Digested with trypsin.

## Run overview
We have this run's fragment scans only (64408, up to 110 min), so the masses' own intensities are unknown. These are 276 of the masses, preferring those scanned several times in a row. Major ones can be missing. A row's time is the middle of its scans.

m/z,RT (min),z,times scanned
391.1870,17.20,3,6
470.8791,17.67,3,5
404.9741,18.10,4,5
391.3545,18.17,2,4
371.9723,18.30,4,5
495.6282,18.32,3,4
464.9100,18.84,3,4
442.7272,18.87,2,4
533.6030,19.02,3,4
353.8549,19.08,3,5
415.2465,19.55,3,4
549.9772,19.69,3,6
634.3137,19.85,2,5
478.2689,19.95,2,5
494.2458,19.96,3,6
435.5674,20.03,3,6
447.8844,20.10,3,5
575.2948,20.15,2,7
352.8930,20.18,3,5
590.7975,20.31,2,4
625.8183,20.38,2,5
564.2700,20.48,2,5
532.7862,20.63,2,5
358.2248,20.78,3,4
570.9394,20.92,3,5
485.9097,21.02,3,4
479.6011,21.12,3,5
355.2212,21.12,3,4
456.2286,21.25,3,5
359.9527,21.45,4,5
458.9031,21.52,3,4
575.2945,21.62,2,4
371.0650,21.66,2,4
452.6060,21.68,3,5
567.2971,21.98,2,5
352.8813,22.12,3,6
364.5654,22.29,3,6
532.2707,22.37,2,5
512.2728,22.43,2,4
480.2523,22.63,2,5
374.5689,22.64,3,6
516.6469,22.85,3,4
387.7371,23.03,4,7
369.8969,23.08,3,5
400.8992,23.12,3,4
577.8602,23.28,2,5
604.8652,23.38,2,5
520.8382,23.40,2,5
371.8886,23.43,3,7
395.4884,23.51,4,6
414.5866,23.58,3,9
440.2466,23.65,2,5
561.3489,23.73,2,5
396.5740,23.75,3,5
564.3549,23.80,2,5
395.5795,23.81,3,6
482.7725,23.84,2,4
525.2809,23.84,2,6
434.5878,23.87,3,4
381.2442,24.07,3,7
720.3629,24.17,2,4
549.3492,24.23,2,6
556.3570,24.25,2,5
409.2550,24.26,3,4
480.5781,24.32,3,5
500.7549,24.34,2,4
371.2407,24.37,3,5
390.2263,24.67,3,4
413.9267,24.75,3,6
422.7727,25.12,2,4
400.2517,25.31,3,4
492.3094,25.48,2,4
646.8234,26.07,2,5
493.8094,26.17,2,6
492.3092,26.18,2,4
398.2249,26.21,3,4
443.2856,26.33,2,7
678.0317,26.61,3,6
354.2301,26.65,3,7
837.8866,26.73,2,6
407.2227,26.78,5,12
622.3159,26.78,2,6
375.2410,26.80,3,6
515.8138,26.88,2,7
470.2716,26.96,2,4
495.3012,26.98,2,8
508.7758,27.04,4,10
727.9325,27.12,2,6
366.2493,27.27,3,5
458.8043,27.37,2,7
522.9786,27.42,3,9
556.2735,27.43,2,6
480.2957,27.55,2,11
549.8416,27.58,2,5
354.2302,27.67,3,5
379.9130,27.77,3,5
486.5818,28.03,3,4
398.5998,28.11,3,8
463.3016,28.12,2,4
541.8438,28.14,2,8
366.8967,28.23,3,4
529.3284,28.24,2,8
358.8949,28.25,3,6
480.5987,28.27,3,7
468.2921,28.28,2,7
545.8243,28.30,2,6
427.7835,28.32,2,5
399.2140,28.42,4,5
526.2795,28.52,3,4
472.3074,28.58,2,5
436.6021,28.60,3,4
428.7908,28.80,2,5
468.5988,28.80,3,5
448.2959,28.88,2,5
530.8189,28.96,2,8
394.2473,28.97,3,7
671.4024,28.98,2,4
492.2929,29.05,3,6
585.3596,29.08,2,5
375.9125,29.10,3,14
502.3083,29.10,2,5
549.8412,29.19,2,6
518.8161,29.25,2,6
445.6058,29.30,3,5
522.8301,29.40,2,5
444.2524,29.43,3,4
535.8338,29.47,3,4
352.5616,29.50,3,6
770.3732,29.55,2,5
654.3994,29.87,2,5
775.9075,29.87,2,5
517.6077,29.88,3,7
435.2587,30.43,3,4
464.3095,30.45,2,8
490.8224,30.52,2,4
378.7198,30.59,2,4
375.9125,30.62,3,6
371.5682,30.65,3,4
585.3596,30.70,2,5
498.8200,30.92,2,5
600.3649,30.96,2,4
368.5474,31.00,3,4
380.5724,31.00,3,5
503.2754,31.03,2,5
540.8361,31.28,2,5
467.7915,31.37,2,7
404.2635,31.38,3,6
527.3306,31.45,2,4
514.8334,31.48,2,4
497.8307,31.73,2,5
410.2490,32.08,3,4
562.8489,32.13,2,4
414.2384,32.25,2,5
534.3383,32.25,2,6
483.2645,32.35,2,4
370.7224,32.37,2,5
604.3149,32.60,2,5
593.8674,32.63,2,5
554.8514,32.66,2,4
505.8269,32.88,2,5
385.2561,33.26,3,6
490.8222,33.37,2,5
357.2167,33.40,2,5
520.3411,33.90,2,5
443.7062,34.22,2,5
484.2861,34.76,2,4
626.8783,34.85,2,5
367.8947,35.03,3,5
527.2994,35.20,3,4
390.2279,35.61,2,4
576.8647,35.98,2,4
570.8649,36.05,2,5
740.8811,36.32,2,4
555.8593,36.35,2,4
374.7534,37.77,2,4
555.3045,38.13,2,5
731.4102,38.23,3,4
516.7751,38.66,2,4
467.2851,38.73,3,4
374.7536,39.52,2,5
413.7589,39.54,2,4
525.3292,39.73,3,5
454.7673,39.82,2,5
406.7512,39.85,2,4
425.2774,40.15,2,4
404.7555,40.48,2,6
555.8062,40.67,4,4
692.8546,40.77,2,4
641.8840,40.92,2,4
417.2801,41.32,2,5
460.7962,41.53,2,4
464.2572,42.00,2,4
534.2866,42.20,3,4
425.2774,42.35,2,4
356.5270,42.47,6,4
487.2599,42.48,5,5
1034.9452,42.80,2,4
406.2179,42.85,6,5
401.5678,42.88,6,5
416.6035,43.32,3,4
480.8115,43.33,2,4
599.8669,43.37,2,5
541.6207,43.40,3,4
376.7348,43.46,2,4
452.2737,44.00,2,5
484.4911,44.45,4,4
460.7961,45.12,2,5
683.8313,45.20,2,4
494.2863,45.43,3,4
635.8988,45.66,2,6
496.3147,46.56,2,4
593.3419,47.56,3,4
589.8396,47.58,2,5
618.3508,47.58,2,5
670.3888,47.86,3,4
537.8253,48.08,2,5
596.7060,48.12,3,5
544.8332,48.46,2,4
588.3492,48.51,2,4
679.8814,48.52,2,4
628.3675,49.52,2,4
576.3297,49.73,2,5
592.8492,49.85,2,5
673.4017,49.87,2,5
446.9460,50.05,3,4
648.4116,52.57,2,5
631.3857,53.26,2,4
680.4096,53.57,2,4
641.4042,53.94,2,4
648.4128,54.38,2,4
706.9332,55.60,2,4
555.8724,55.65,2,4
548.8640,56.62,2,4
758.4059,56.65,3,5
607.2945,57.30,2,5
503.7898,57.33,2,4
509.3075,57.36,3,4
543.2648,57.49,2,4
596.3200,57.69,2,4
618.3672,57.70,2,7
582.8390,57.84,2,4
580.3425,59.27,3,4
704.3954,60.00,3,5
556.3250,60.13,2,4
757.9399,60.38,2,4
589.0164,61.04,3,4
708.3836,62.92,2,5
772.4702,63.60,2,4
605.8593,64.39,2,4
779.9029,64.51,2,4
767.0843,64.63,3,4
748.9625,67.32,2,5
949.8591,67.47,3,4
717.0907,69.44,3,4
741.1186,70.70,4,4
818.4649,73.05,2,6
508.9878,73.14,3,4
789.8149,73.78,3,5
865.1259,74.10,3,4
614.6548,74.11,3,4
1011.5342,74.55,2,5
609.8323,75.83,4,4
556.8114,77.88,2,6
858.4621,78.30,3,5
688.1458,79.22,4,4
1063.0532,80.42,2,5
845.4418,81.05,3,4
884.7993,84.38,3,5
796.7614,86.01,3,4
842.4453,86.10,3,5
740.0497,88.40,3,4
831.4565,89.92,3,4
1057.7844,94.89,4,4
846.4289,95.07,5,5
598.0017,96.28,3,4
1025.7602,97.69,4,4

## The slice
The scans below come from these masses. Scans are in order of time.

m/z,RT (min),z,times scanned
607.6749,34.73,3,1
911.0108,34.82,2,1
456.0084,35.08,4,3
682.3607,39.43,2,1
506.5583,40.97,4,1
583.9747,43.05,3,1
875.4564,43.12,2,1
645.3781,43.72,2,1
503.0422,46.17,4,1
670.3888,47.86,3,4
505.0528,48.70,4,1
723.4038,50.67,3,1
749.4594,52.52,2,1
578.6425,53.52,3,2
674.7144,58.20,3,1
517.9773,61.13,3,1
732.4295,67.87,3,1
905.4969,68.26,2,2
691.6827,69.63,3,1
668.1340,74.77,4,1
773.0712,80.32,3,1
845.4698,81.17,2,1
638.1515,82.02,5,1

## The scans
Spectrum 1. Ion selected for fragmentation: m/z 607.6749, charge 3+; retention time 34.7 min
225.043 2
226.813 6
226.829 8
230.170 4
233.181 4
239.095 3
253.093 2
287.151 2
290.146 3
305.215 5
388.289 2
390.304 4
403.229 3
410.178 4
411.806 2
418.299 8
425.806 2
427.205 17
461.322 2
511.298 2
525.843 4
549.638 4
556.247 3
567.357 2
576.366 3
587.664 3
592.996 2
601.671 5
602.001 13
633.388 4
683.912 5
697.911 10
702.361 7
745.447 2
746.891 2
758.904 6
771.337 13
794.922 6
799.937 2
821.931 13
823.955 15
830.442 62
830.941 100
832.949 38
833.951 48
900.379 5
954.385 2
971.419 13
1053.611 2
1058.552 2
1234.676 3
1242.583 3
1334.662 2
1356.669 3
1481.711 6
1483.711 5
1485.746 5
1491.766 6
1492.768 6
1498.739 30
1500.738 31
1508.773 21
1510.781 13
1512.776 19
Sequence: [TMTpro]-LK[TMTpro]AETNEHDR
Probability: 99%
Close rivals: none
Explained peaks:
225.043 2 ?
226.813 6 ?
226.829 8 ?
230.170 4 ?
233.181 4 ?
239.095 3 ?
253.093 2 ?
287.151 2 ?
290.146 3 y2
305.215 5 whole tag
388.289 2 ?
390.304 4 a1
403.229 3 ?
410.178 4 y3-NH3
411.806 2 ?
418.299 8 b1
425.806 2 b2++
427.205 17 y3
461.322 2 b3++
511.298 2 ?
525.843 4 b4++
549.638 4 ?
556.247 3 y4
567.357 2 b5-H2O++
576.366 3 b5++
587.664 3 ?
592.996 2 ?
601.671 5 prec-H2O+++
602.001 13 prec-NH3+++
633.388 4 b6++
683.912 5 ?
697.911 10 b7++
702.361 7 y9++
745.447 2 ?
746.891 2 ?
758.904 6 ?
771.337 13 y6
794.922 6 ?
799.937 2 ?
821.931 13 ?
823.955 15 b9++
830.442 62 ?
830.941 100 ?
832.949 38 ?
833.951 48 ?
900.379 5 y7
954.385 2 y8-NH3
971.419 13 y8
1053.611 2 ?
1058.552 2 ?
1234.676 3 ?
1242.583 3 ?
1334.662 2 ?
1356.669 3 ?
1481.711 6 ?
1483.711 5 ?
1485.746 5 ?
1491.766 6 ?
1492.768 6 ?
1498.739 30 ?
1500.738 31 ?
1508.773 21 ?
1510.781 13 ?
1512.776 19 ?

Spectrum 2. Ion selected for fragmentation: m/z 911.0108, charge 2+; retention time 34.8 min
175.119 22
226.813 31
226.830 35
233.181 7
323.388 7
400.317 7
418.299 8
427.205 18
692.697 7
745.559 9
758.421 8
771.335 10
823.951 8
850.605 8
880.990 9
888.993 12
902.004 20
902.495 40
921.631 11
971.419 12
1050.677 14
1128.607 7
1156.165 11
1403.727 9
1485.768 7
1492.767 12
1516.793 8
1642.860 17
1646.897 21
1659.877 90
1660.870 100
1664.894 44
The same neutral mass as scan 1, in a different charge state and at about the same time. The peaks in common include scan 1's b1, b9++, y3, y6 and y8.
Sequence: [TMTpro]-LK[TMTpro]AETNEHDR
Probability: 99%
Close rivals: none
Explained peaks:
175.119 22 y1
226.813 31 ?
226.830 35 ?
233.181 7 ?
323.388 7 ?
400.317 7 ?
418.299 8 b1
427.205 18 y3
692.697 7 ?
745.559 9 ?
758.421 8 ?
771.335 10 y6
823.951 8 b9++
850.605 8 b2
880.990 9 ?
888.993 12 ?
902.004 20 prec-H2O++
902.495 40 prec-NH3++
921.631 11 b3
971.419 12 y8
1050.677 14 b4
1128.607 7 ?
1156.165 11 ?
1403.727 9 y9
1485.768 7 ?
1492.767 12 ?
1516.793 8 ?
1642.860 17 ?
1646.897 21 b9
1659.877 90 ?
1660.870 100 ?
1664.894 44 ?

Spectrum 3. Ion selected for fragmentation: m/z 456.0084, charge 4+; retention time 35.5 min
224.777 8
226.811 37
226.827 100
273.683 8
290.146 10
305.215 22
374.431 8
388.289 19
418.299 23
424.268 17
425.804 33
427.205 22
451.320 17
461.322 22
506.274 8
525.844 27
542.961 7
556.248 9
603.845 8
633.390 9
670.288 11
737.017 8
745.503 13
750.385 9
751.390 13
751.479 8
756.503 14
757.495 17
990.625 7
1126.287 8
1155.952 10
The same neutral mass as scan 1, in a different charge state. Shared peaks include scan 1's b1, b2++, b3++, b4++, b6++, y2, y3 and y4.
Sequence: [TMTpro]-LK[TMTpro]AETNEHDR
Probability: 99%
Close rivals: none
Explained peaks:
224.777 8 ?
226.811 37 ?
226.827 100 ?
273.683 8 ?
290.146 10 y2
305.215 22 whole tag
374.431 8 ?
388.289 19 ?
418.299 23 b1
424.268 17 ?
425.804 33 b2++
427.205 22 y3
451.320 17 ?
461.322 22 b3++
506.274 8 ?
525.844 27 b4++
542.961 7 ?
556.248 9 y4
603.845 8 ?
633.390 9 b6++
670.288 11 y5
737.017 8 ?
745.503 13 ?
750.385 9 ?
751.390 13 ?
751.479 8 ?
756.503 14 ?
757.495 17 ?
990.625 7 ?
1126.287 8 ?
1155.952 10 ?

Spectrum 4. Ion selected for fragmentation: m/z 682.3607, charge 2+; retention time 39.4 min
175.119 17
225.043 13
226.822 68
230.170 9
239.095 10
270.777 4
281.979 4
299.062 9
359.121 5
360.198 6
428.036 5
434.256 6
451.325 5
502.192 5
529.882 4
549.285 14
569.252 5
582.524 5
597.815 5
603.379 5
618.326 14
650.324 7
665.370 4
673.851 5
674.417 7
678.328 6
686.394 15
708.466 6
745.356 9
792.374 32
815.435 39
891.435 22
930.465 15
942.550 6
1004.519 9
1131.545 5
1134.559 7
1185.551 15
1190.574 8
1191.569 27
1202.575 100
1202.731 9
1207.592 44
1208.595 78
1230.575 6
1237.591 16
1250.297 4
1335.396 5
Sequence: [TMTpro]-EDENVIGQR
Probability: 99%
Close rivals: none
Explained peaks:
175.119 17 y1
225.043 13 ?
226.822 68 ?
230.170 9 ?
239.095 10 ?
270.777 4 ?
281.979 4 ?
299.062 9 ?
359.121 5 internal DEN
360.198 6 y3
428.036 5 ?
434.256 6 b1
451.325 5 ?
502.192 5 ?
529.882 4 ?
549.285 14 b2
569.252 5 ?
582.524 5 ?
597.815 5 ?
603.379 5 ?
618.326 14 ?
650.324 7 a3
665.370 4 ?
673.851 5 prec-NH3++
674.417 7 ?
678.328 6 b3
686.394 15 y6
708.466 6 ?
745.356 9 ?
792.374 32 b4
815.435 39 y7
891.435 22 b5
930.465 15 y8
942.550 6 ?
1004.519 9 b6
1131.545 5 ?
1134.559 7 ?
1185.551 15 ?
1190.574 8 ?
1191.569 27 ?
1202.575 100 ?
1202.731 9 ?
1207.592 44 ?
1208.595 78 ?
1230.575 6 ?
1237.591 16 ?
1250.297 4 ?
1335.396 5 ?

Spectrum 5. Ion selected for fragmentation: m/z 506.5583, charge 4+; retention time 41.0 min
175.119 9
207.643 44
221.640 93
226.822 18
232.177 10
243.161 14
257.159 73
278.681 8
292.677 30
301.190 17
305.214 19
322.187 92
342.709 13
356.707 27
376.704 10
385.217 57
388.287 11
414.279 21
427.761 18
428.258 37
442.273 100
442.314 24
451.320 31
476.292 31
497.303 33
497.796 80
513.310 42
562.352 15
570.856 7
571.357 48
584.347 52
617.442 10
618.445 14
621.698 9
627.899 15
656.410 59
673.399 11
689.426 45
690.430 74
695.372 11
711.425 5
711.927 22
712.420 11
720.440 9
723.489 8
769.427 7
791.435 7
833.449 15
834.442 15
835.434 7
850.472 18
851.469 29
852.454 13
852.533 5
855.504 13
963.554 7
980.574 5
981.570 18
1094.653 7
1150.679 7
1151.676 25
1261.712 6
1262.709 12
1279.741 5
Sequence: [TMTpro]-HAAQGLEEK[TMTpro]K[TMTpro]
Probability: 99%
Close rivals: none
Explained peaks:
175.119 9 ?
207.643 44 ?
221.640 93 b1++
226.822 18 ?
232.177 10 ?
243.161 14 ?
257.159 73 b2++
278.681 8 ?
292.677 30 b3++
301.190 17 ?
305.214 19 whole tag
322.187 92 ?
342.709 13 ?
356.707 27 b4++
376.704 10 b5-NH3++
385.217 57 b5++
388.287 11 ?
414.279 21 a1
427.761 18 ?
428.258 37 ?
442.273 100 b1
442.314 24 y2++
451.320 31 y1
476.292 31 ?
497.303 33 ?
497.796 80 ?
513.310 42 b2
562.352 15 y4-H2O++
570.856 7 ?
571.357 48 y4++
584.347 52 b3
617.442 10 ?
618.445 14 ?
621.698 9 ?
627.899 15 y5++
656.410 59 y6++
673.399 11 ?
689.426 45 ?
690.430 74 ?
695.372 11 ?
711.425 5 ?
711.927 22 y7-NH3++
712.420 11 ?
720.440 9 y7++
723.489 8 ?
769.427 7 b5
791.435 7 ?
833.449 15 ?
834.442 15 ?
835.434 7 ?
850.472 18 ?
851.469 29 ?
852.454 13 ?
852.533 5 ?
855.504 13 ?
963.554 7 ?
980.574 5 ?
981.570 18 ?
1094.653 7 ?
1150.679 7 ?
1151.676 25 ?
1261.712 6 ?
1262.709 12 ?
1279.741 5 ?

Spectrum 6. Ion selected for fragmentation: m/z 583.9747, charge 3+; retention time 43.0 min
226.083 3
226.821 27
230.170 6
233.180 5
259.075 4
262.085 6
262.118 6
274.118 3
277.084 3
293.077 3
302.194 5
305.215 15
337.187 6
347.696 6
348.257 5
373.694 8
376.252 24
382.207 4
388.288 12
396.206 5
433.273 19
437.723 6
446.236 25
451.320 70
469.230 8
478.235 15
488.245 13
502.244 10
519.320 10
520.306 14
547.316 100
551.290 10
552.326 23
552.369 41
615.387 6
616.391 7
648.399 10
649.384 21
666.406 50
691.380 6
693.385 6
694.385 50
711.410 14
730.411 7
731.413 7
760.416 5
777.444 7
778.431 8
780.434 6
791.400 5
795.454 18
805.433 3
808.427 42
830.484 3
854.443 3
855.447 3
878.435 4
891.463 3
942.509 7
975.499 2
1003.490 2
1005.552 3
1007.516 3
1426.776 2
Sequence: [TMTpro]-AGNFNM[Oxidation]ENTK[TMTpro]
Probability: 99%
Close rivals: none
Explained peaks:
226.083 3 ?
226.821 27 ?
230.170 6 ?
233.180 5 ?
259.075 4 internal M[Oxidation]E-H2O
262.085 6 internal NM[Oxidation]
262.118 6 internal NF
274.118 3 ?
277.084 3 internal M[Oxidation]E
293.077 3 ?
302.194 5 ?
305.215 15 whole tag
337.187 6 ?
347.696 6 ?
348.257 5 a1
373.694 8 ?
376.252 24 b1
382.207 4 ?
388.288 12 ?
396.206 5 ?
433.273 19 b2
437.723 6 ?
446.236 25 ?
451.320 70 y1
469.230 8 ?
478.235 15 ?
488.245 13 ?
502.244 10 ?
519.320 10 a3
520.306 14 ?
547.316 100 b3
551.290 10 ?
552.326 23 ?
552.369 41 y2
615.387 6 ?
616.391 7 ?
648.399 10 y3-H2O
649.384 21 y3-NH3
666.406 50 y3
691.380 6 ?
693.385 6 ?
694.385 50 b4
711.410 14 ?
730.411 7 ?
731.413 7 ?
760.416 5 ?
777.444 7 y4-H2O
778.431 8 y4-NH3
780.434 6 a5
791.400 5 b5-NH3
795.454 18 y4
805.433 3 ?
808.427 42 b5
830.484 3 ?
854.443 3 ?
855.447 3 ?
878.435 4 ?
891.463 3 b6-CH4SO
942.509 7 ?
975.499 2 ?
1003.490 2 ?
1005.552 3 ?
1007.516 3 ?
1426.776 2 ?

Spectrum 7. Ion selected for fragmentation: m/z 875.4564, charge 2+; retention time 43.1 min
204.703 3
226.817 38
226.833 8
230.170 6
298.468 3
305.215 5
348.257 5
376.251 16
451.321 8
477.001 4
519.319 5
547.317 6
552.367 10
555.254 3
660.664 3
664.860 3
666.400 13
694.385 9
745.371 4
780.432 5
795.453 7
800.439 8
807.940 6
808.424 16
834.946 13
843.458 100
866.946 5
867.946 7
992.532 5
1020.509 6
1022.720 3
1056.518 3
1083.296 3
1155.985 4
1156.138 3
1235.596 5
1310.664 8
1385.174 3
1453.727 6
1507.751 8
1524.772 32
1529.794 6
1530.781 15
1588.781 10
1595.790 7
The same neutral mass as scan 6, in a different charge state and at about the same time. Recurring here: scan 6's b1, b3, b4, b5, y1, y2 and y4.
Sequence: [TMTpro]-AGNFNM[Oxidation]ENTK[TMTpro]
Probability: 99%
Close rivals: none
Explained peaks:
204.703 3 ?
226.817 38 ?
226.833 8 ?
230.170 6 ?
298.468 3 ?
305.215 5 whole tag
348.257 5 a1
376.251 16 b1
451.321 8 y1
477.001 4 ?
519.319 5 a3
547.317 6 b3
552.367 10 y2
555.254 3 ?
660.664 3 ?
664.860 3 ?
666.400 13 ?
694.385 9 b4
745.371 4 ?
780.432 5 a5
795.453 7 y4
800.439 8 ?
807.940 6 ?
808.424 16 b5
834.946 13 ?
843.458 100 prec-CH4SO++
866.946 5 prec-NH3++
867.946 7 ?
992.532 5 y6-CH4SO
1020.509 6 b7-CH4SO
1022.720 3 ?
1056.518 3 y6
1083.296 3 ?
1155.985 4 ?
1156.138 3 ?
1235.596 5 b9-CH4SO
1310.664 8 y9-CH4SO
1385.174 3 ?
1453.727 6 ?
1507.751 8 ?
1524.772 32 ?
1529.794 6 ?
1530.781 15 ?
1588.781 10 ?
1595.790 7 ?

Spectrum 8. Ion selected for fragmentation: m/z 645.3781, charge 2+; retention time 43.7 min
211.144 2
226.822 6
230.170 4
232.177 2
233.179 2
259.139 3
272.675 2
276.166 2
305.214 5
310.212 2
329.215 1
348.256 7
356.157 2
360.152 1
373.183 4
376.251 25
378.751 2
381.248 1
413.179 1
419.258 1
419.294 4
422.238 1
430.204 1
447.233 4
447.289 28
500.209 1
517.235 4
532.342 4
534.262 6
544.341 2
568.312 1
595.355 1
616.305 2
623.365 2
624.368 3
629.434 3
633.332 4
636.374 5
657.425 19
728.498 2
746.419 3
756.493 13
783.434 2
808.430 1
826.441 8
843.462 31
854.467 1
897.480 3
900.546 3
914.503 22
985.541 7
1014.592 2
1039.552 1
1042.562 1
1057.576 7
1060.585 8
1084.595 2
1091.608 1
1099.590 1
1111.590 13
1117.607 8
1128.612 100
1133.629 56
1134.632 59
Sequence: [TMTpro]-AAPLVSGNTR
Probability: 99%
Close rivals: none
Explained peaks:
211.144 2 ?
226.822 6 ?
230.170 4 ?
232.177 2 ?
233.179 2 ?
259.139 3 y2-NH3
272.675 2 ?
276.166 2 y2
305.214 5 whole tag
310.212 2 internal PLV
329.215 1 ?
348.256 7 a1
356.157 2 ?
360.152 1 internal SGNT
373.183 4 y3-NH3
376.251 25 b1
378.751 2 ?
381.248 1 internal APLV
413.179 1 ?
419.258 1 ?
419.294 4 a2
422.238 1 y8++
430.204 1 y4-NH3
447.233 4 y4
447.289 28 b2
500.209 1 ?
517.235 4 y5-NH3
532.342 4 ?
534.262 6 y5
544.341 2 b3
568.312 1 internal PLVSGN
595.355 1 ?
616.305 2 y6-NH3
623.365 2 ?
624.368 3 ?
629.434 3 a4
633.332 4 y6
636.374 5 prec-H2O++
657.425 19 b4
728.498 2 a5
746.419 3 y7
756.493 13 b5
783.434 2 ?
808.430 1 ?
826.441 8 y8-NH3
843.462 31 y8
854.467 1 ?
897.480 3 y9-NH3
900.546 3 b7
914.503 22 y9
985.541 7 ?
1014.592 2 b8
1039.552 1 ?
1042.562 1 ?
1057.576 7 ?
1060.585 8 ?
1084.595 2 ?
1091.608 1 ?
1099.590 1 ?
1111.590 13 ?
1117.607 8 ?
1128.612 100 ?
1133.629 56 ?
1134.632 59 ?

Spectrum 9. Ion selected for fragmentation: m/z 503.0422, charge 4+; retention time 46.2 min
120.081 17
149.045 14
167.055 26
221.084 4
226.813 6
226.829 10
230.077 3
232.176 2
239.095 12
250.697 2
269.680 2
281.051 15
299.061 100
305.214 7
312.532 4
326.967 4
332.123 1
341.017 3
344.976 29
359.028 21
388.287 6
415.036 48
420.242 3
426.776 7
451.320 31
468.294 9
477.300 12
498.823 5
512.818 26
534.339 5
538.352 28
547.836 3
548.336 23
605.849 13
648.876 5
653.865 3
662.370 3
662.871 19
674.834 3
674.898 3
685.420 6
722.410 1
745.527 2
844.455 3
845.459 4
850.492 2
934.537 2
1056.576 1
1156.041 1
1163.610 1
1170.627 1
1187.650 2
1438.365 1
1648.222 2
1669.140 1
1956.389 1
Sequence: [TMTpro]-DK[TMTpro]TAAN[Deamidated]NFSK[TMTpro]
Probability: 85%
Close rivals: [TMTpro]-DK[TMTpro]TAANN[Deamidated]FSK[TMTpro], 10%
Positional isomers that this scan does not fully resolve.
Explained peaks under the best match:
120.081 17 imm. F
149.045 14 ?
167.055 26 ?
221.084 4 ?
226.813 6 ?
226.829 10 ?
230.077 3 ?
232.176 2 ?
239.095 12 ?
250.697 2 ?
269.680 2 y2++
281.051 15 ?
299.061 100 ?
305.214 7 whole tag
312.532 4 ?
326.967 4 ?
332.123 1 ?
341.017 3 ?
344.976 29 ?
359.028 21 ?
388.287 6 ?
415.036 48 ?
420.242 3 b1
426.776 7 b2++
451.320 31 y1
468.294 9 b3-H2O++
477.300 12 b3++
498.823 5 ?
512.818 26 b4++
534.339 5 ?
538.352 28 y2
547.836 3 ?
548.336 23 b5++
605.849 13 b6++
648.876 5 ?
653.865 3 b7-H2O++
662.370 3 ?
662.871 19 b7++
674.834 3 ?
674.898 3 ?
685.420 6 y3
722.410 1 ?
745.527 2 ?
844.455 3 ?
845.459 4 ?
850.492 2 ?
934.537 2 ?
1056.576 1 ?
1156.041 1 ?
1163.610 1 ?
1170.627 1 ?
1187.650 2 ?
1438.365 1 ?
1648.222 2 ?
1669.140 1 ?
1956.389 1 ?

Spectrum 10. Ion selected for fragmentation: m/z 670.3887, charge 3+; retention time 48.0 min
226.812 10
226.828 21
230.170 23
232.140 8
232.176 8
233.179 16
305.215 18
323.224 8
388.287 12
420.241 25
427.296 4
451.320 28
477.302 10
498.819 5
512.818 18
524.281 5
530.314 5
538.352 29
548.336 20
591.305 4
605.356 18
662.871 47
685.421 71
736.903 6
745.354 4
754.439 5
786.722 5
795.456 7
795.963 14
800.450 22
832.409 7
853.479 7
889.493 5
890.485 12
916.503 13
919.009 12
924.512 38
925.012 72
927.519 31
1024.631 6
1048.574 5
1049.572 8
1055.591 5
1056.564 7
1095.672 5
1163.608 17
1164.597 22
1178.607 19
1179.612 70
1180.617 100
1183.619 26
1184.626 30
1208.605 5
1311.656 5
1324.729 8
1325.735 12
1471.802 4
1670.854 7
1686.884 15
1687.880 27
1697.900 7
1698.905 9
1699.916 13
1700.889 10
Same neutral mass as scan 9, at another charge, but 2 min later. A modification may sit on another residue here, which would move the fragments between the two sites. Recurring here: scan 9's b1, b3++, b4++, b5++, b7++, y1, y2 and y3.
Sequence: [TMTpro]-DK[TMTpro]TAANN[Deamidated]FSK[TMTpro]
Probability: 99%
Close rivals: none
Explained peaks:
226.812 10 ?
226.828 21 ?
230.170 23 ?
232.140 8 ?
232.176 8 ?
233.179 16 ?
305.215 18 whole tag
323.224 8 ?
388.287 12 ?
420.241 25 b1
427.296 4 ?
451.320 28 y1
477.302 10 b3++
498.819 5 ?
512.818 18 b4++
524.281 5 ?
530.314 5 ?
538.352 29 y2
548.336 20 b5++
591.305 4 ?
605.356 18 b6++
662.871 47 b7++
685.421 71 y3
736.903 6 ?
745.354 4 ?
754.439 5 ?
786.722 5 ?
795.456 7 y9++
795.963 14 y9++ 13C
800.450 22 y4
832.409 7 ?
853.479 7 ?
889.493 5 ?
890.485 12 ?
916.503 13 ?
919.009 12 ?
924.512 38 ?
925.012 72 ?
927.519 31 ?
1024.631 6 b4
1048.574 5 ?
1049.572 8 ?
1055.591 5 ?
1056.564 7 y7
1095.672 5 b5
1163.608 17 ?
1164.597 22 ?
1178.607 19 ?
1179.612 70 ?
1180.617 100 ?
1183.619 26 ?
1184.626 30 ?
1208.605 5 ?
1311.656 5 ?
1324.729 8 b7
1325.735 12 b7 13C
1471.802 4 b8
1670.854 7 ?
1686.884 15 ?
1687.880 27 ?
1697.900 7 ?
1698.905 9 ?
1699.916 13 ?
1700.889 10 ?

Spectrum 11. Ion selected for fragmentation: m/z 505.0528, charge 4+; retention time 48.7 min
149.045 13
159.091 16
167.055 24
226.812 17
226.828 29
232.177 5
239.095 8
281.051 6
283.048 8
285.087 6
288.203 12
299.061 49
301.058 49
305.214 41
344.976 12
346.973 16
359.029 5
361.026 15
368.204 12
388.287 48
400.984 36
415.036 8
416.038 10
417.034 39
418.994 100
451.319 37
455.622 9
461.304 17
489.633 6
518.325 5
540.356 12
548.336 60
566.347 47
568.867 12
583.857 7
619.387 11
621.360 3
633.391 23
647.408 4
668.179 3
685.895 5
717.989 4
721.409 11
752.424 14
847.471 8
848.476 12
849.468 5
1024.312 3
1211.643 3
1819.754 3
Sequence: DK[TMTpro]VK[TMTpro]GEWDK[TMTpro]
Probability: 99%
Close rivals: none
Explained peaks:
149.045 13 ?
159.091 16 imm. W
167.055 24 ?
226.812 17 ?
226.828 29 ?
232.177 5 ?
239.095 8 ?
281.051 6 ?
283.048 8 ?
285.087 6 ?
288.203 12 ?
299.061 49 ?
301.058 49 ?
305.214 41 whole tag
344.976 12 ?
346.973 16 ?
359.029 5 ?
361.026 15 ?
368.204 12 y3-NH3++
388.287 48 ?
400.984 36 ?
415.036 8 ?
416.038 10 ?
417.034 39 ?
418.994 100 ?
451.319 37 y1
455.622 9 ?
461.304 17 ?
489.633 6 ?
518.325 5 ?
540.356 12 b4++
548.336 60 b2
566.347 47 y2
568.867 12 b5++
583.857 7 ?
619.387 11 ?
621.360 3 ?
633.391 23 b6++
647.408 4 b3
668.179 3 ?
685.895 5 y6++
717.989 4 ?
721.409 11 ?
752.424 14 y3
847.471 8 ?
848.476 12 ?
849.468 5 ?
1024.312 3 ?
1211.643 3 ?
1819.754 3 ?

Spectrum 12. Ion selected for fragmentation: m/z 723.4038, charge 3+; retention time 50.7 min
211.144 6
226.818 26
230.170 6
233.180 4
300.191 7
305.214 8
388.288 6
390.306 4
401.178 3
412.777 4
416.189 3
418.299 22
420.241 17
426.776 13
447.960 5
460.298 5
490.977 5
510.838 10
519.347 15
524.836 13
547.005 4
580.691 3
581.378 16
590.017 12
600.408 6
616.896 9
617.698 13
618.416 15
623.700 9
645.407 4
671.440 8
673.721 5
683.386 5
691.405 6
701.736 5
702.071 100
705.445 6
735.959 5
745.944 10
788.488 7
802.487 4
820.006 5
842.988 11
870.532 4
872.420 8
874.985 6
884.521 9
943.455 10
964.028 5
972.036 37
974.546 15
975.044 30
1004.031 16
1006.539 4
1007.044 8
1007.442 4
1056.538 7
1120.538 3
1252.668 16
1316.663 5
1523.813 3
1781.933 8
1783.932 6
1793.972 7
Sequence: [TMTpro]-DK[TMTpro]PVLAGNSIM[Oxidation]QDR
Probability: 99%
Close rivals: none
Explained peaks:
211.144 6 ?
226.818 26 ?
230.170 6 ?
233.180 4 ?
300.191 7 ?
305.214 8 whole tag
388.288 6 ?
390.306 4 ?
401.178 3 y3-NH3
412.777 4 ?
416.189 3 ?
418.299 22 ?
420.241 17 b1
426.776 13 b2++
447.960 5 ?
460.298 5 ?
490.977 5 ?
510.838 10 ?
519.347 15 ?
524.836 13 b4++
547.005 4 ?
580.691 3 ?
581.378 16 b5++
590.017 12 ?
600.408 6 ?
616.896 9 b6++
617.698 13 ?
618.416 15 ?
623.700 9 ?
645.407 4 b7++
671.440 8 ?
673.721 5 ?
683.386 5 ?
691.405 6 ?
701.736 5 ?
702.071 100 prec-CH4SO+++
705.445 6 ?
735.959 5 ?
745.944 10 b9++
788.488 7 ?
802.487 4 b10++
820.006 5 ?
842.988 11 y13-CH4SO++
870.532 4 ?
872.420 8 y8-CH4SO
874.985 6 y13++
884.521 9 ?
943.455 10 y9-CH4SO
964.028 5 ?
972.036 37 ?
974.546 15 ?
975.044 30 ?
1004.031 16 ?
1006.539 4 ?
1007.044 8 ?
1007.442 4 ?
1056.538 7 y10-CH4SO
1120.538 3 y10
1252.668 16 y12-CH4SO
1316.663 5 y12
1523.813 3 ?
1781.933 8 ?
1783.932 6 ?
1793.972 7 ?

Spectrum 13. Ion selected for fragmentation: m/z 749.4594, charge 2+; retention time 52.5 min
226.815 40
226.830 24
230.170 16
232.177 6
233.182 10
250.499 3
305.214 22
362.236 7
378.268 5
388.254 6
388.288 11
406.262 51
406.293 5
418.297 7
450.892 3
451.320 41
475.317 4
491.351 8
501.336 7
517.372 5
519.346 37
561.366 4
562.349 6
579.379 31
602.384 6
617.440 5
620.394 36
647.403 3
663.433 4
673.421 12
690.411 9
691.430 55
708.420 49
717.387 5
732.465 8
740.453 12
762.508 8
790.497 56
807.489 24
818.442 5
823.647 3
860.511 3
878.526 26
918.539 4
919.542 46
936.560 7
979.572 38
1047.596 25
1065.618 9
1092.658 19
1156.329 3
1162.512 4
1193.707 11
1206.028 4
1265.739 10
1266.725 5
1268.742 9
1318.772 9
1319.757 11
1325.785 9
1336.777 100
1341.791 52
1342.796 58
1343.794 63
Sequence: [TMTpro]-TITAVEQK[TMTpro]
Probability: 99%
Close rivals: none
Explained peaks:
226.815 40 ?
226.830 24 ?
230.170 16 ?
232.177 6 ?
233.182 10 ?
250.499 3 ?
305.214 22 whole tag
362.236 7 ?
378.268 5 a1
388.254 6 ?
388.288 11 ?
406.262 51 b1
406.293 5 ?
418.297 7 ?
450.892 3 ?
451.320 41 y1
475.317 4 ?
491.351 8 a2
501.336 7 b2-H2O
517.372 5 ?
519.346 37 b2
561.366 4 y2-H2O
562.349 6 y2-NH3
579.379 31 y2
602.384 6 b3-H2O
617.440 5 ?
620.394 36 b3
647.403 3 ?
663.433 4 a4
673.421 12 b4-H2O
690.411 9 y3-H2O
691.430 55 b4
708.420 49 y3
717.387 5 ?
732.465 8 ?
740.453 12 prec-H2O++
762.508 8 a5
790.497 56 b5
807.489 24 y4
818.442 5 ?
823.647 3 ?
860.511 3 y5-H2O
878.526 26 y5
918.539 4 ?
919.542 46 b6
936.560 7 ?
979.572 38 y6
1047.596 25 b7
1065.618 9 ?
1092.658 19 y7
1156.329 3 ?
1162.512 4 ?
1193.707 11 ?
1206.028 4 ?
1265.739 10 ?
1266.725 5 ?
1268.742 9 ?
1318.772 9 ?
1319.757 11 ?
1325.785 9 ?
1336.777 100 ?
1341.791 52 ?
1342.796 58 ?
1343.794 63 ?

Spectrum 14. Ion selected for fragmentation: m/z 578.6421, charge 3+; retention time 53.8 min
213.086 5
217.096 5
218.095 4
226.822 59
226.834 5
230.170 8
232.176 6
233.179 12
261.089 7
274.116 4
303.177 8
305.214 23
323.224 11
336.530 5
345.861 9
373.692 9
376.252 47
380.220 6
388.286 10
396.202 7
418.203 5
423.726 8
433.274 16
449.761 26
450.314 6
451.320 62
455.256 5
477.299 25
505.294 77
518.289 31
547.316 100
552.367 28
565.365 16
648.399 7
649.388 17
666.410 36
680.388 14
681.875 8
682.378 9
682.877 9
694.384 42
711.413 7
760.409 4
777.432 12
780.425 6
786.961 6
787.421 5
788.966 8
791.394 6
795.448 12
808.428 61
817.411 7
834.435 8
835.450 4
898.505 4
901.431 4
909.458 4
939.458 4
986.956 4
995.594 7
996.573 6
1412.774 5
Compared with scan 7, the neutral mass is about 15.99 Da lighter. The peaks in common include scan 7's b1, b3, b4, b5, y1, y2 and y4.
Sequence: [TMTpro]-AGNFNMENTK[TMTpro]
Probability: 99%
Close rivals: none
Explained peaks:
213.086 5 ?
217.096 5 ?
218.095 4 ?
226.822 59 ?
226.834 5 ?
230.170 8 ?
232.176 6 ?
233.179 12 ?
261.089 7 internal ME
274.116 4 ?
303.177 8 ?
305.214 23 whole tag
323.224 11 ?
336.530 5 ?
345.861 9 ?
373.692 9 ?
376.252 47 b1
380.220 6 ?
388.286 10 ?
396.202 7 ?
418.203 5 ?
423.726 8 ?
433.274 16 b2
449.761 26 ?
450.314 6 ?
451.320 62 y1
455.256 5 ?
477.299 25 ?
505.294 77 ?
518.289 31 ?
547.316 100 b3
552.367 28 y2
565.365 16 ?
648.399 7 y3-H2O
649.388 17 y3-NH3
666.410 36 y3
680.388 14 ?
681.875 8 ?
682.378 9 ?
682.877 9 ?
694.384 42 b4
711.413 7 ?
760.409 4 ?
777.432 12 ?
780.425 6 ?
786.961 6 ?
787.421 5 ?
788.966 8 ?
791.394 6 b5-NH3
795.448 12 y4
808.428 61 b5
817.411 7 ?
834.435 8 ?
835.450 4 ?
898.505 4 ?
901.431 4 ?
909.458 4 ?
939.458 4 ?
986.956 4 ?
995.594 7 ?
996.573 6 ?
1412.774 5 ?

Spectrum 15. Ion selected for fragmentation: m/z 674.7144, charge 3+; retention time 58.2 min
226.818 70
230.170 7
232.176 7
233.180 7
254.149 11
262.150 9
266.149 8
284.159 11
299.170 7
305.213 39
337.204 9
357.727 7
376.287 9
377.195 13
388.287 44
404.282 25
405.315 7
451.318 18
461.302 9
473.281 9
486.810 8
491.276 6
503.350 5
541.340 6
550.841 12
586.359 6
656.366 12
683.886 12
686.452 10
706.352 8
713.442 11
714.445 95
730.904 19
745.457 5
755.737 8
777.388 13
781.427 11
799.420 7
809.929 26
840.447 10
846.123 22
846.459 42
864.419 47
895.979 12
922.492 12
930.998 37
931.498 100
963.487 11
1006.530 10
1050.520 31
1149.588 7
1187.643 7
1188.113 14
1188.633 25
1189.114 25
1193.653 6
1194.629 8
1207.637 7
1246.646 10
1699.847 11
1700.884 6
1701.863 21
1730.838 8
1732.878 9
Sequence: [TMTpro]-VHDVK[TMTpro]ETVEAMR
Probability: 90%
Close rivals: none
Explained peaks:
226.818 70 ?
230.170 7 ?
232.176 7 ?
233.180 7 ?
254.149 11 ?
262.150 9 ?
266.149 8 ?
284.159 11 ?
299.170 7 ?
305.213 39 whole tag
337.204 9 ?
357.727 7 ?
376.287 9 a1
377.195 13 y3
388.287 44 ?
404.282 25 b1
405.315 7 ?
451.318 18 ?
461.302 9 ?
473.281 9 ?
486.810 8 ?
491.276 6 ?
503.350 5 ?
541.340 6 b2
550.841 12 ?
586.359 6 ?
656.366 12 b3
683.886 12 y9++
686.452 10 ?
706.352 8 y6
713.442 11 ?
714.445 95 ?
730.904 19 ?
745.457 5 ?
755.737 8 ?
777.388 13 ?
781.427 11 ?
799.420 7 ?
809.929 26 y11++
840.447 10 ?
846.123 22 ?
846.459 42 ?
864.419 47 ?
895.979 12 ?
922.492 12 ?
930.998 37 ?
931.498 100 ?
963.487 11 ?
1006.530 10 ?
1050.520 31 ?
1149.588 7 ?
1187.643 7 ?
1188.113 14 ?
1188.633 25 ?
1189.114 25 ?
1193.653 6 ?
1194.629 8 ?
1207.637 7 ?
1246.646 10 ?
1699.847 11 ?
1700.884 6 ?
1701.863 21 ?
1730.838 8 ?
1732.878 9 ?

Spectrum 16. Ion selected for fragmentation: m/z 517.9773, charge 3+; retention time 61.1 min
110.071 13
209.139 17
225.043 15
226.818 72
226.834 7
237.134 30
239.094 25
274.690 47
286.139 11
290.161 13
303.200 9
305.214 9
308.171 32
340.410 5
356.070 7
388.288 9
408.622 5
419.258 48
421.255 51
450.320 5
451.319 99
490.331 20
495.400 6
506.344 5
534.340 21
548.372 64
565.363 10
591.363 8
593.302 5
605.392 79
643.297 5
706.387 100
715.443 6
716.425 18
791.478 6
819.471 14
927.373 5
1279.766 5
Sequence: HVAILGDLQGPK[TMTpro]
Probability: 99%
Close rivals: none
Explained peaks:
110.071 13 imm. H
209.139 17 a2
225.043 15 ?
226.818 72 ?
226.834 7 ?
237.134 30 b2
239.094 25 ?
274.690 47 y2++
286.139 11 internal LGD
290.161 13 b3-H2O
303.200 9 y3++
305.214 9 whole tag
308.171 32 b3
340.410 5 ?
356.070 7 ?
388.288 9 ?
408.622 5 ?
419.258 48 ?
421.255 51 b4
450.320 5 ?
451.319 99 y1
490.331 20 ?
495.400 6 ?
506.344 5 a5
534.340 21 b5
548.372 64 y2
565.363 10 ?
591.363 8 b6
593.302 5 ?
605.392 79 y3
643.297 5 ?
706.387 100 b7
715.443 6 y4-H2O
716.425 18 y4-NH3
791.478 6 a8
819.471 14 b8
927.373 5 ?
1279.766 5 ?

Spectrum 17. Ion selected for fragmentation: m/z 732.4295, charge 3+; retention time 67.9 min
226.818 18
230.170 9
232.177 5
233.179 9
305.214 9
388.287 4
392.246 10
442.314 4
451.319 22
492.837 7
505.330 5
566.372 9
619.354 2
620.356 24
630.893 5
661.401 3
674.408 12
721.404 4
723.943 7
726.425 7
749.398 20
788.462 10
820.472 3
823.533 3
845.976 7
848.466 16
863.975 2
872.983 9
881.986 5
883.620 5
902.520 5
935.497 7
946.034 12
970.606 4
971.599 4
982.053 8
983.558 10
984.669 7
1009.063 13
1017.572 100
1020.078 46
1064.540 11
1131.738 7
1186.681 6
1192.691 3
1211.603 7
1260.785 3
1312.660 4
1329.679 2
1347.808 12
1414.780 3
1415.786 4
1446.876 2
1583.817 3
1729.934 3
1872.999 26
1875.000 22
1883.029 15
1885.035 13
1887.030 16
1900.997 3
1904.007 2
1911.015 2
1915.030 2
Sequence: [TMTpro]-SLDEVSEFTK[TMTpro]K[TMTpro]
Probability: 99%
Close rivals: none
Explained peaks:
226.818 18 ?
230.170 9 ?
232.177 5 ?
233.179 9 ?
305.214 9 whole tag
388.287 4 ?
392.246 10 b1
442.314 4 y2++
451.319 22 y1
492.837 7 y3++
505.330 5 b2
566.372 9 y4++
619.354 2 ?
620.356 24 b3
630.893 5 y5++
661.401 3 ?
674.408 12 y6++
721.404 4 a4
723.943 7 y7++
726.425 7 prec-H2O+++
749.398 20 b4
788.462 10 y8++
820.472 3 a5
823.533 3 ?
845.976 7 y9++
848.466 16 b5
863.975 2 b10-H2O++
872.983 9 b10++
881.986 5 ?
883.620 5 y2
902.520 5 y10++
935.497 7 b6
946.034 12 ?
970.606 4 ?
971.599 4 ?
982.053 8 ?
983.558 10 ?
984.669 7 y3
1009.063 13 ?
1017.572 100 ?
1020.078 46 ?
1064.540 11 b7
1131.738 7 y4
1186.681 6 ?
1192.691 3 ?
1211.603 7 b8
1260.785 3 y5
1312.660 4 b9
1329.679 2 ?
1347.808 12 y6
1414.780 3 ?
1415.786 4 ?
1446.876 2 y7
1583.817 3 ?
1729.934 3 ?
1872.999 26 ?
1875.000 22 ?
1883.029 15 ?
1885.035 13 ?
1887.030 16 ?
1900.997 3 ?
1904.007 2 ?
1911.015 2 ?
1915.030 2 ?

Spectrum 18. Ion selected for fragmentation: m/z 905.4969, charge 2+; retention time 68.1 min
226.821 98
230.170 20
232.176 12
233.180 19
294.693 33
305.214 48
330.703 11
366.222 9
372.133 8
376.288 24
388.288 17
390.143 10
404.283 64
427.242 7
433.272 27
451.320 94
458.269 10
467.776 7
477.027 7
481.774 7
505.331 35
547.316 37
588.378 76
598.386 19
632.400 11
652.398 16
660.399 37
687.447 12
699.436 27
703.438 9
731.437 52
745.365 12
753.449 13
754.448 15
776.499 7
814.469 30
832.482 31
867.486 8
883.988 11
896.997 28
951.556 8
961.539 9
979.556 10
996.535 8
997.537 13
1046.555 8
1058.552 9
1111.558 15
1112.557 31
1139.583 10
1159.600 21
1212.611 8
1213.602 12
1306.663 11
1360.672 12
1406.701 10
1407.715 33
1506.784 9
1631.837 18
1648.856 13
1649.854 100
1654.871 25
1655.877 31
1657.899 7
Sequence: [TMTpro]-VTFTNEDTFK[TMTpro]
Probability: 99%
Close rivals: none
Explained peaks:
226.821 98 ?
230.170 20 ?
232.176 12 ?
233.180 19 ?
294.693 33 ?
305.214 48 whole tag
330.703 11 ?
366.222 9 ?
372.133 8 ?
376.288 24 a1
388.288 17 ?
390.143 10 ?
404.283 64 b1
427.242 7 ?
433.272 27 ?
451.320 94 y1
458.269 10 ?
467.776 7 ?
477.027 7 ?
481.774 7 ?
505.331 35 b2
547.316 37 ?
588.378 76 ?
598.386 19 y2
632.400 11 ?
652.398 16 b3
660.399 37 ?
687.447 12 ?
699.436 27 y3
703.438 9 ?
731.437 52 ?
745.365 12 ?
753.449 13 b4
754.448 15 ?
776.499 7 ?
814.469 30 y4
832.482 31 ?
867.486 8 b5
883.988 11 ?
896.997 28 prec-NH3++
951.556 8 ?
961.539 9 ?
979.556 10 ?
996.535 8 b6
997.537 13 ?
1046.555 8 ?
1058.552 9 ?
1111.558 15 b7
1112.557 31 ?
1139.583 10 ?
1159.600 21 ?
1212.611 8 b8
1213.602 12 ?
1306.663 11 ?
1360.672 12 ?
1406.701 10 y9
1407.715 33 ?
1506.784 9 ?
1631.837 18 ?
1648.856 13 ?
1649.854 100 ?
1654.871 25 ?
1655.877 31 ?
1657.899 7 ?
Probable second peptide in the scan: [TMTpro]-QNLATFC[Carbamidomethyl]QTWDDENVHK[TMTpro], charge 3, m/z 905.45; its peaks: b2 (547.316), y2 (588.378), b3 (660.399), y3 (687.447), b4 (731.437), b5 (832.482), b6 (979.556), b7 (1139.583)

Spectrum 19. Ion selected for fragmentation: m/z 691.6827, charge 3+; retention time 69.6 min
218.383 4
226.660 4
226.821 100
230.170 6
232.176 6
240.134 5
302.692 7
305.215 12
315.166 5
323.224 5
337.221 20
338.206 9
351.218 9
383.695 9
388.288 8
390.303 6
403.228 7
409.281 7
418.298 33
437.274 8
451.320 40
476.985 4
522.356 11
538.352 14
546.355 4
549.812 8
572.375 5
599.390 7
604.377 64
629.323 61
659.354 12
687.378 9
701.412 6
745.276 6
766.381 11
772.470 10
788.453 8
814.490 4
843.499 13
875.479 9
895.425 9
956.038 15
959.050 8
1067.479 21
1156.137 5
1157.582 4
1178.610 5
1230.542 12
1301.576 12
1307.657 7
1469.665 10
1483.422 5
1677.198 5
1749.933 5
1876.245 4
Sequence: [TMTpro]-LWPAAYGDEHPELDR
Probability: 99%
Close rivals: none
Explained peaks:
218.383 4 ?
226.660 4 ?
226.821 100 ?
230.170 6 ?
232.176 6 ?
240.134 5 internal PAA
302.692 7 ?
305.215 12 whole tag
315.166 5 y5++
323.224 5 ?
337.221 20 ?
338.206 9 ?
351.218 9 ?
383.695 9 y6++
388.288 8 ?
390.303 6 a1
403.228 7 y3
409.281 7 ?
418.298 33 b1
437.274 8 ?
451.320 40 ?
476.985 4 ?
522.356 11 ?
538.352 14 ?
546.355 4 ?
549.812 8 ?
572.375 5 ?
599.390 7 ?
604.377 64 b2
629.323 61 y5
659.354 12 ?
687.378 9 ?
701.412 6 ?
745.276 6 ?
766.381 11 y6
772.470 10 b4
788.453 8 ?
814.490 4 ?
843.499 13 b5
875.479 9 ?
895.425 9 y7
956.038 15 ?
959.050 8 ?
1067.479 21 y9
1156.137 5 ?
1157.582 4 ?
1178.610 5 b8
1230.542 12 y10
1301.576 12 y11
1307.657 7 b9
1469.665 10 y13
1483.422 5 ?
1677.198 5 ?
1749.933 5 ?
1876.245 4 ?

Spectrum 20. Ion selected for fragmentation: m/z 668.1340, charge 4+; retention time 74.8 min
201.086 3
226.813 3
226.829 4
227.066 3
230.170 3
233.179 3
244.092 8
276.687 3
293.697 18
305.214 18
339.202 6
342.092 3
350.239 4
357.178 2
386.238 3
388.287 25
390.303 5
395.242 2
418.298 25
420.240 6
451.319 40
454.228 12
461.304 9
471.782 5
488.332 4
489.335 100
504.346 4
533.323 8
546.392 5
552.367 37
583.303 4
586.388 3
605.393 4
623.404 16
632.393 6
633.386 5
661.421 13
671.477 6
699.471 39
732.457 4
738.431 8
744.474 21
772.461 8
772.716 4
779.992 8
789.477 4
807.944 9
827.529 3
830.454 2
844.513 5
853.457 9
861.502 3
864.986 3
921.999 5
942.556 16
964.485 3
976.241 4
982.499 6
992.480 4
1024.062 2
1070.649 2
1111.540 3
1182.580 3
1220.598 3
Sequence: [TMTpro]-IAPLQDLK[TMTpro]AEEDDATK[TMTpro]
Probability: 99%
Close rivals: none
Explained peaks:
201.086 3 internal AE
226.813 3 ?
226.829 4 ?
227.066 3 ?
230.170 3 ?
233.179 3 ?
244.092 8 internal QD
276.687 3 y2++
293.697 18 ?
305.214 18 whole tag
339.202 6 internal PLQ
342.092 3 ?
350.239 4 ?
357.178 2 internal LQD
386.238 3 ?
388.287 25 ?
390.303 5 a1
395.242 2 ?
418.298 25 b1
420.240 6 ?
451.319 40 y1
454.228 12 internal PLQD
461.304 9 ?
471.782 5 ?
488.332 4 ?
489.335 100 b2
504.346 4 internal K[TMTpro]A
533.323 8 ?
546.392 5 internal LK[TMTpro]
552.367 37 y2
583.303 4 ?
586.388 3 b3
605.393 4 y3-H2O
623.404 16 y3
632.393 6 ?
633.386 5 internal K[TMTpro]AE
661.421 13 internal DLK[TMTpro]
671.477 6 a4
699.471 39 b4
732.457 4 internal DLK[TMTpro]A
738.431 8 y4
744.474 21 b8++
772.461 8 ?
772.716 4 ?
779.992 8 b9++
789.477 4 internal QDLK[TMTpro]
807.944 9 y9++
827.529 3 b5
830.454 2 ?
844.513 5 b10++
853.457 9 y5
861.502 3 ?
864.986 3 ?
921.999 5 y11++
942.556 16 b6
964.485 3 y6-H2O
976.241 4 ?
982.499 6 y6
992.480 4 ?
1024.062 2 b13++
1070.649 2 ?
1111.540 3 y7
1182.580 3 y8
1220.598 3 ?

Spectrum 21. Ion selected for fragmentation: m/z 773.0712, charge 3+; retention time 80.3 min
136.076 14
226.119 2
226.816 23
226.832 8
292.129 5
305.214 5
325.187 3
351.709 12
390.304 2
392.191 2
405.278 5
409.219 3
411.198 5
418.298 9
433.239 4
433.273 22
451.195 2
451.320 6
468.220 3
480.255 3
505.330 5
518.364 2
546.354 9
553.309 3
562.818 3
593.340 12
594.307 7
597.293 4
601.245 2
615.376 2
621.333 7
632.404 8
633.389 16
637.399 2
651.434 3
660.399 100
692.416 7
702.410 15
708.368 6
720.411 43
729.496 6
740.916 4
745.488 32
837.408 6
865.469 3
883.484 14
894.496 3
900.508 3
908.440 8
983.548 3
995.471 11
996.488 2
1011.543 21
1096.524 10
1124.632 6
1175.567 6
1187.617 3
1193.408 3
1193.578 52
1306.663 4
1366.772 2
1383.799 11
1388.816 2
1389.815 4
Sequence: [TMTpro]-LSQSYQLPTSAEDLASFR
Probability: 99%
Close rivals: none
Explained peaks:
136.076 14 imm. Y
226.119 2 ?
226.816 23 ?
226.832 8 ?
292.129 5 internal YQ
305.214 5 whole tag
325.187 3 ?
351.709 12 ?
390.304 2 a1
392.191 2 y3-NH3
405.278 5 ?
409.219 3 y3
411.198 5 ?
418.298 9 b1
433.239 4 ?
433.273 22 ?
451.195 2 ?
451.320 6 ?
468.220 3 ?
480.255 3 y4
505.330 5 b2
518.364 2 ?
546.354 9 ?
553.309 3 ?
562.818 3 ?
593.340 12 y5
594.307 7 ?
597.293 4 y11++
601.245 2 internal PTSAED
615.376 2 b3-H2O
621.333 7 ?
632.404 8 ?
633.389 16 b3
637.399 2 ?
651.434 3 ?
660.399 100 ?
692.416 7 ?
702.410 15 b4-H2O
708.368 6 y6
720.411 43 ?
729.496 6 ?
740.916 4 ?
745.488 32 ?
837.408 6 y7
865.469 3 b5-H2O
883.484 14 b5
894.496 3 ?
900.508 3 ?
908.440 8 y8
983.548 3 a6
995.471 11 y9
996.488 2 ?
1011.543 21 b6
1096.524 10 y10
1124.632 6 b7
1175.567 6 y11-H2O
1187.617 3 ?
1193.408 3 ?
1193.578 52 y11
1306.663 4 y12
1366.772 2 ?
1383.799 11 ?
1388.816 2 ?
1389.815 4 ?

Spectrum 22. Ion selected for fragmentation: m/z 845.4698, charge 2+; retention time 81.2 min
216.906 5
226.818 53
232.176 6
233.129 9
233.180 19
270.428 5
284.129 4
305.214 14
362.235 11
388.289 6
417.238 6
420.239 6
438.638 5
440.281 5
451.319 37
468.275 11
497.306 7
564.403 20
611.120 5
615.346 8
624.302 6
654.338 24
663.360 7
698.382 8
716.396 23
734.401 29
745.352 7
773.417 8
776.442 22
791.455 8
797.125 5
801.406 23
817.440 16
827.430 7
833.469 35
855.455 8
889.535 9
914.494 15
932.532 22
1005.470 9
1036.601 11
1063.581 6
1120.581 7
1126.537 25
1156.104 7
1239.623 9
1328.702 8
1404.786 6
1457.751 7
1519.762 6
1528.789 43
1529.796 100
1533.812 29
Sequence: [TMTpro]-GYEFIN[Ammonia-loss]DIK[TMTpro]
Probability: 75%
Close rivals: none
Explained peaks:
216.906 5 ?
226.818 53 ?
232.176 6 ?
233.129 9 ?
233.180 19 ?
270.428 5 ?
284.129 4 ?
305.214 14 whole tag
362.235 11 b1
388.289 6 ?
417.238 6 ?
420.239 6 ?
438.638 5 ?
440.281 5 ?
451.319 37 y1
468.275 11 ?
497.306 7 a2
564.403 20 y2
611.120 5 ?
615.346 8 ?
624.302 6 ?
654.338 24 b3
663.360 7 ?
698.382 8 ?
716.396 23 ?
734.401 29 ?
745.352 7 ?
773.417 8 a4
776.442 22 y4
791.455 8 ?
797.125 5 ?
801.406 23 b4
817.440 16 ?
827.430 7 ?
833.469 35 ?
855.455 8 ?
889.535 9 y5
914.494 15 b5
932.532 22 ?
1005.470 9 ?
1036.601 11 y6
1063.581 6 ?
1120.581 7 ?
1126.537 25 b7
1156.104 7 ?
1239.623 9 b8
1328.702 8 y8
1404.786 6 ?
1457.751 7 ?
1519.762 6 ?
1528.789 43 ?
1529.796 100 ?
1533.812 29 ?

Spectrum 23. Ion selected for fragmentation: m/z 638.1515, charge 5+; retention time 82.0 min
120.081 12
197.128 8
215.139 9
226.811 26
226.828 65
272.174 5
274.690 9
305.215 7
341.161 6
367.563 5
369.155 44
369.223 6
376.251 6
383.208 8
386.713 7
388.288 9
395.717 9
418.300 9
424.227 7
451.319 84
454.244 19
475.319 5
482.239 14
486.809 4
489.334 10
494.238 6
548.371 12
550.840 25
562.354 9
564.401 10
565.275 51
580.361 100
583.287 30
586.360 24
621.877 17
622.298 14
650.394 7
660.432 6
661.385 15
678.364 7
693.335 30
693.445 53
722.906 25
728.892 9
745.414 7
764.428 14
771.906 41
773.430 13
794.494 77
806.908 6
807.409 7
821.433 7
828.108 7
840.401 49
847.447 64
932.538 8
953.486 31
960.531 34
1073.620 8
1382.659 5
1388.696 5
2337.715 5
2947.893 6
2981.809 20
Sequence: [TMTpro]-LRELGVQAASDTVSDTEREFLNK[TMTpro]
Probability: 90%
Close rivals: none
Explained peaks:
120.081 12 imm. F
197.128 8 ?
215.139 9 ?
226.811 26 ?
226.828 65 ?
272.174 5 ?
274.690 9 ?
305.215 7 whole tag
341.161 6 ?
367.563 5 ?
369.155 44 ?
369.223 6 ?
376.251 6 ?
383.208 8 ?
386.713 7 ?
388.288 9 ?
395.717 9 ?
418.300 9 b1
424.227 7 ?
451.319 84 y1
454.244 19 ?
475.319 5 ?
482.239 14 ?
486.809 4 b6++
489.334 10 ?
494.238 6 ?
548.371 12 ?
550.840 25 b7++
562.354 9 ?
564.401 10 ?
565.275 51 ?
580.361 100 ?
583.287 30 ?
586.360 24 b8++
621.877 17 b9++
622.298 14 ?
650.394 7 ?
660.432 6 y3-H2O
661.385 15 ?
678.364 7 ?
693.335 30 ?
693.445 53 ?
722.906 25 b11++
728.892 9 ?
745.414 7 ?
764.428 14 b12-H2O++
771.906 41 y10++
773.430 13 b12++
794.494 77 ?
806.908 6 ?
807.409 7 ?
821.433 7 y11++
828.108 7 ?
840.401 49 ?
847.447 64 ?
932.538 8 ?
953.486 31 ?
960.531 34 ?
1073.620 8 ?
1382.659 5 ?
1388.696 5 ?
2337.715 5 ?
2947.893 6 ?
2981.809 20 ?
Probable second peptide in the scan: [TMTpro]-AIGDEGILFAQTMSR, charge 3, m/z 638.34; its peaks: b2 (489.334), y4 (494.238), y5 (622.298), b4 (661.385), y6 (693.335), y7 (840.401), b6 (847.447), y8 (953.486), b7 (960.531), b8 (1073.620)

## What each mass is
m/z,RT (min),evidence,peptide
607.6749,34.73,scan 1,[TMTpro]-LK[TMTpro]AETNEHDR
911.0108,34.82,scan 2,[TMTpro]-LK[TMTpro]AETNEHDR
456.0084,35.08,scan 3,[TMTpro]-LK[TMTpro]AETNEHDR
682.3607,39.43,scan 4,[TMTpro]-EDENVIGQR
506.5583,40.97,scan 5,[TMTpro]-HAAQGLEEK[TMTpro]K[TMTpro]
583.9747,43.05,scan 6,[TMTpro]-AGNFNM[Oxidation]ENTK[TMTpro]
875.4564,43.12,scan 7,[TMTpro]-AGNFNM[Oxidation]ENTK[TMTpro]
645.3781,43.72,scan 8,[TMTpro]-AAPLVSGNTR
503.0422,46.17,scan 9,[TMTpro]-DK[TMTpro]TAAN[Deamidated]NFSK[TMTpro] (site uncertain)
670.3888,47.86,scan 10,[TMTpro]-DK[TMTpro]TAANN[Deamidated]FSK[TMTpro]
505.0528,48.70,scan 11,DK[TMTpro]VK[TMTpro]GEWDK[TMTpro]
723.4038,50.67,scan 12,[TMTpro]-DK[TMTpro]PVLAGNSIM[Oxidation]QDR
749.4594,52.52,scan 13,[TMTpro]-TITAVEQK[TMTpro]
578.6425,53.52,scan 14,[TMTpro]-AGNFNMENTK[TMTpro]
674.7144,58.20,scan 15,[TMTpro]-VHDVK[TMTpro]ETVEAMR
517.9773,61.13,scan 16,HVAILGDLQGPK[TMTpro]
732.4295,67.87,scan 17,[TMTpro]-SLDEVSEFTK[TMTpro]K[TMTpro]
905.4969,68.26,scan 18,[TMTpro]-VTFTNEDTFK[TMTpro]
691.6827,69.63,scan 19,[TMTpro]-LWPAAYGDEHPELDR
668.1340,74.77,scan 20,[TMTpro]-IAPLQDLK[TMTpro]AEEDDATK[TMTpro]
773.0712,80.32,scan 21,[TMTpro]-LSQSYQLPTSAEDLASFR
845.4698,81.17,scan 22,[TMTpro]-GYEFIN[Ammonia-loss]DIK[TMTpro] (uncertain)
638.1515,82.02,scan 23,[TMTpro]-LRELGVQAASDTVSDTEREFLNK[TMTpro]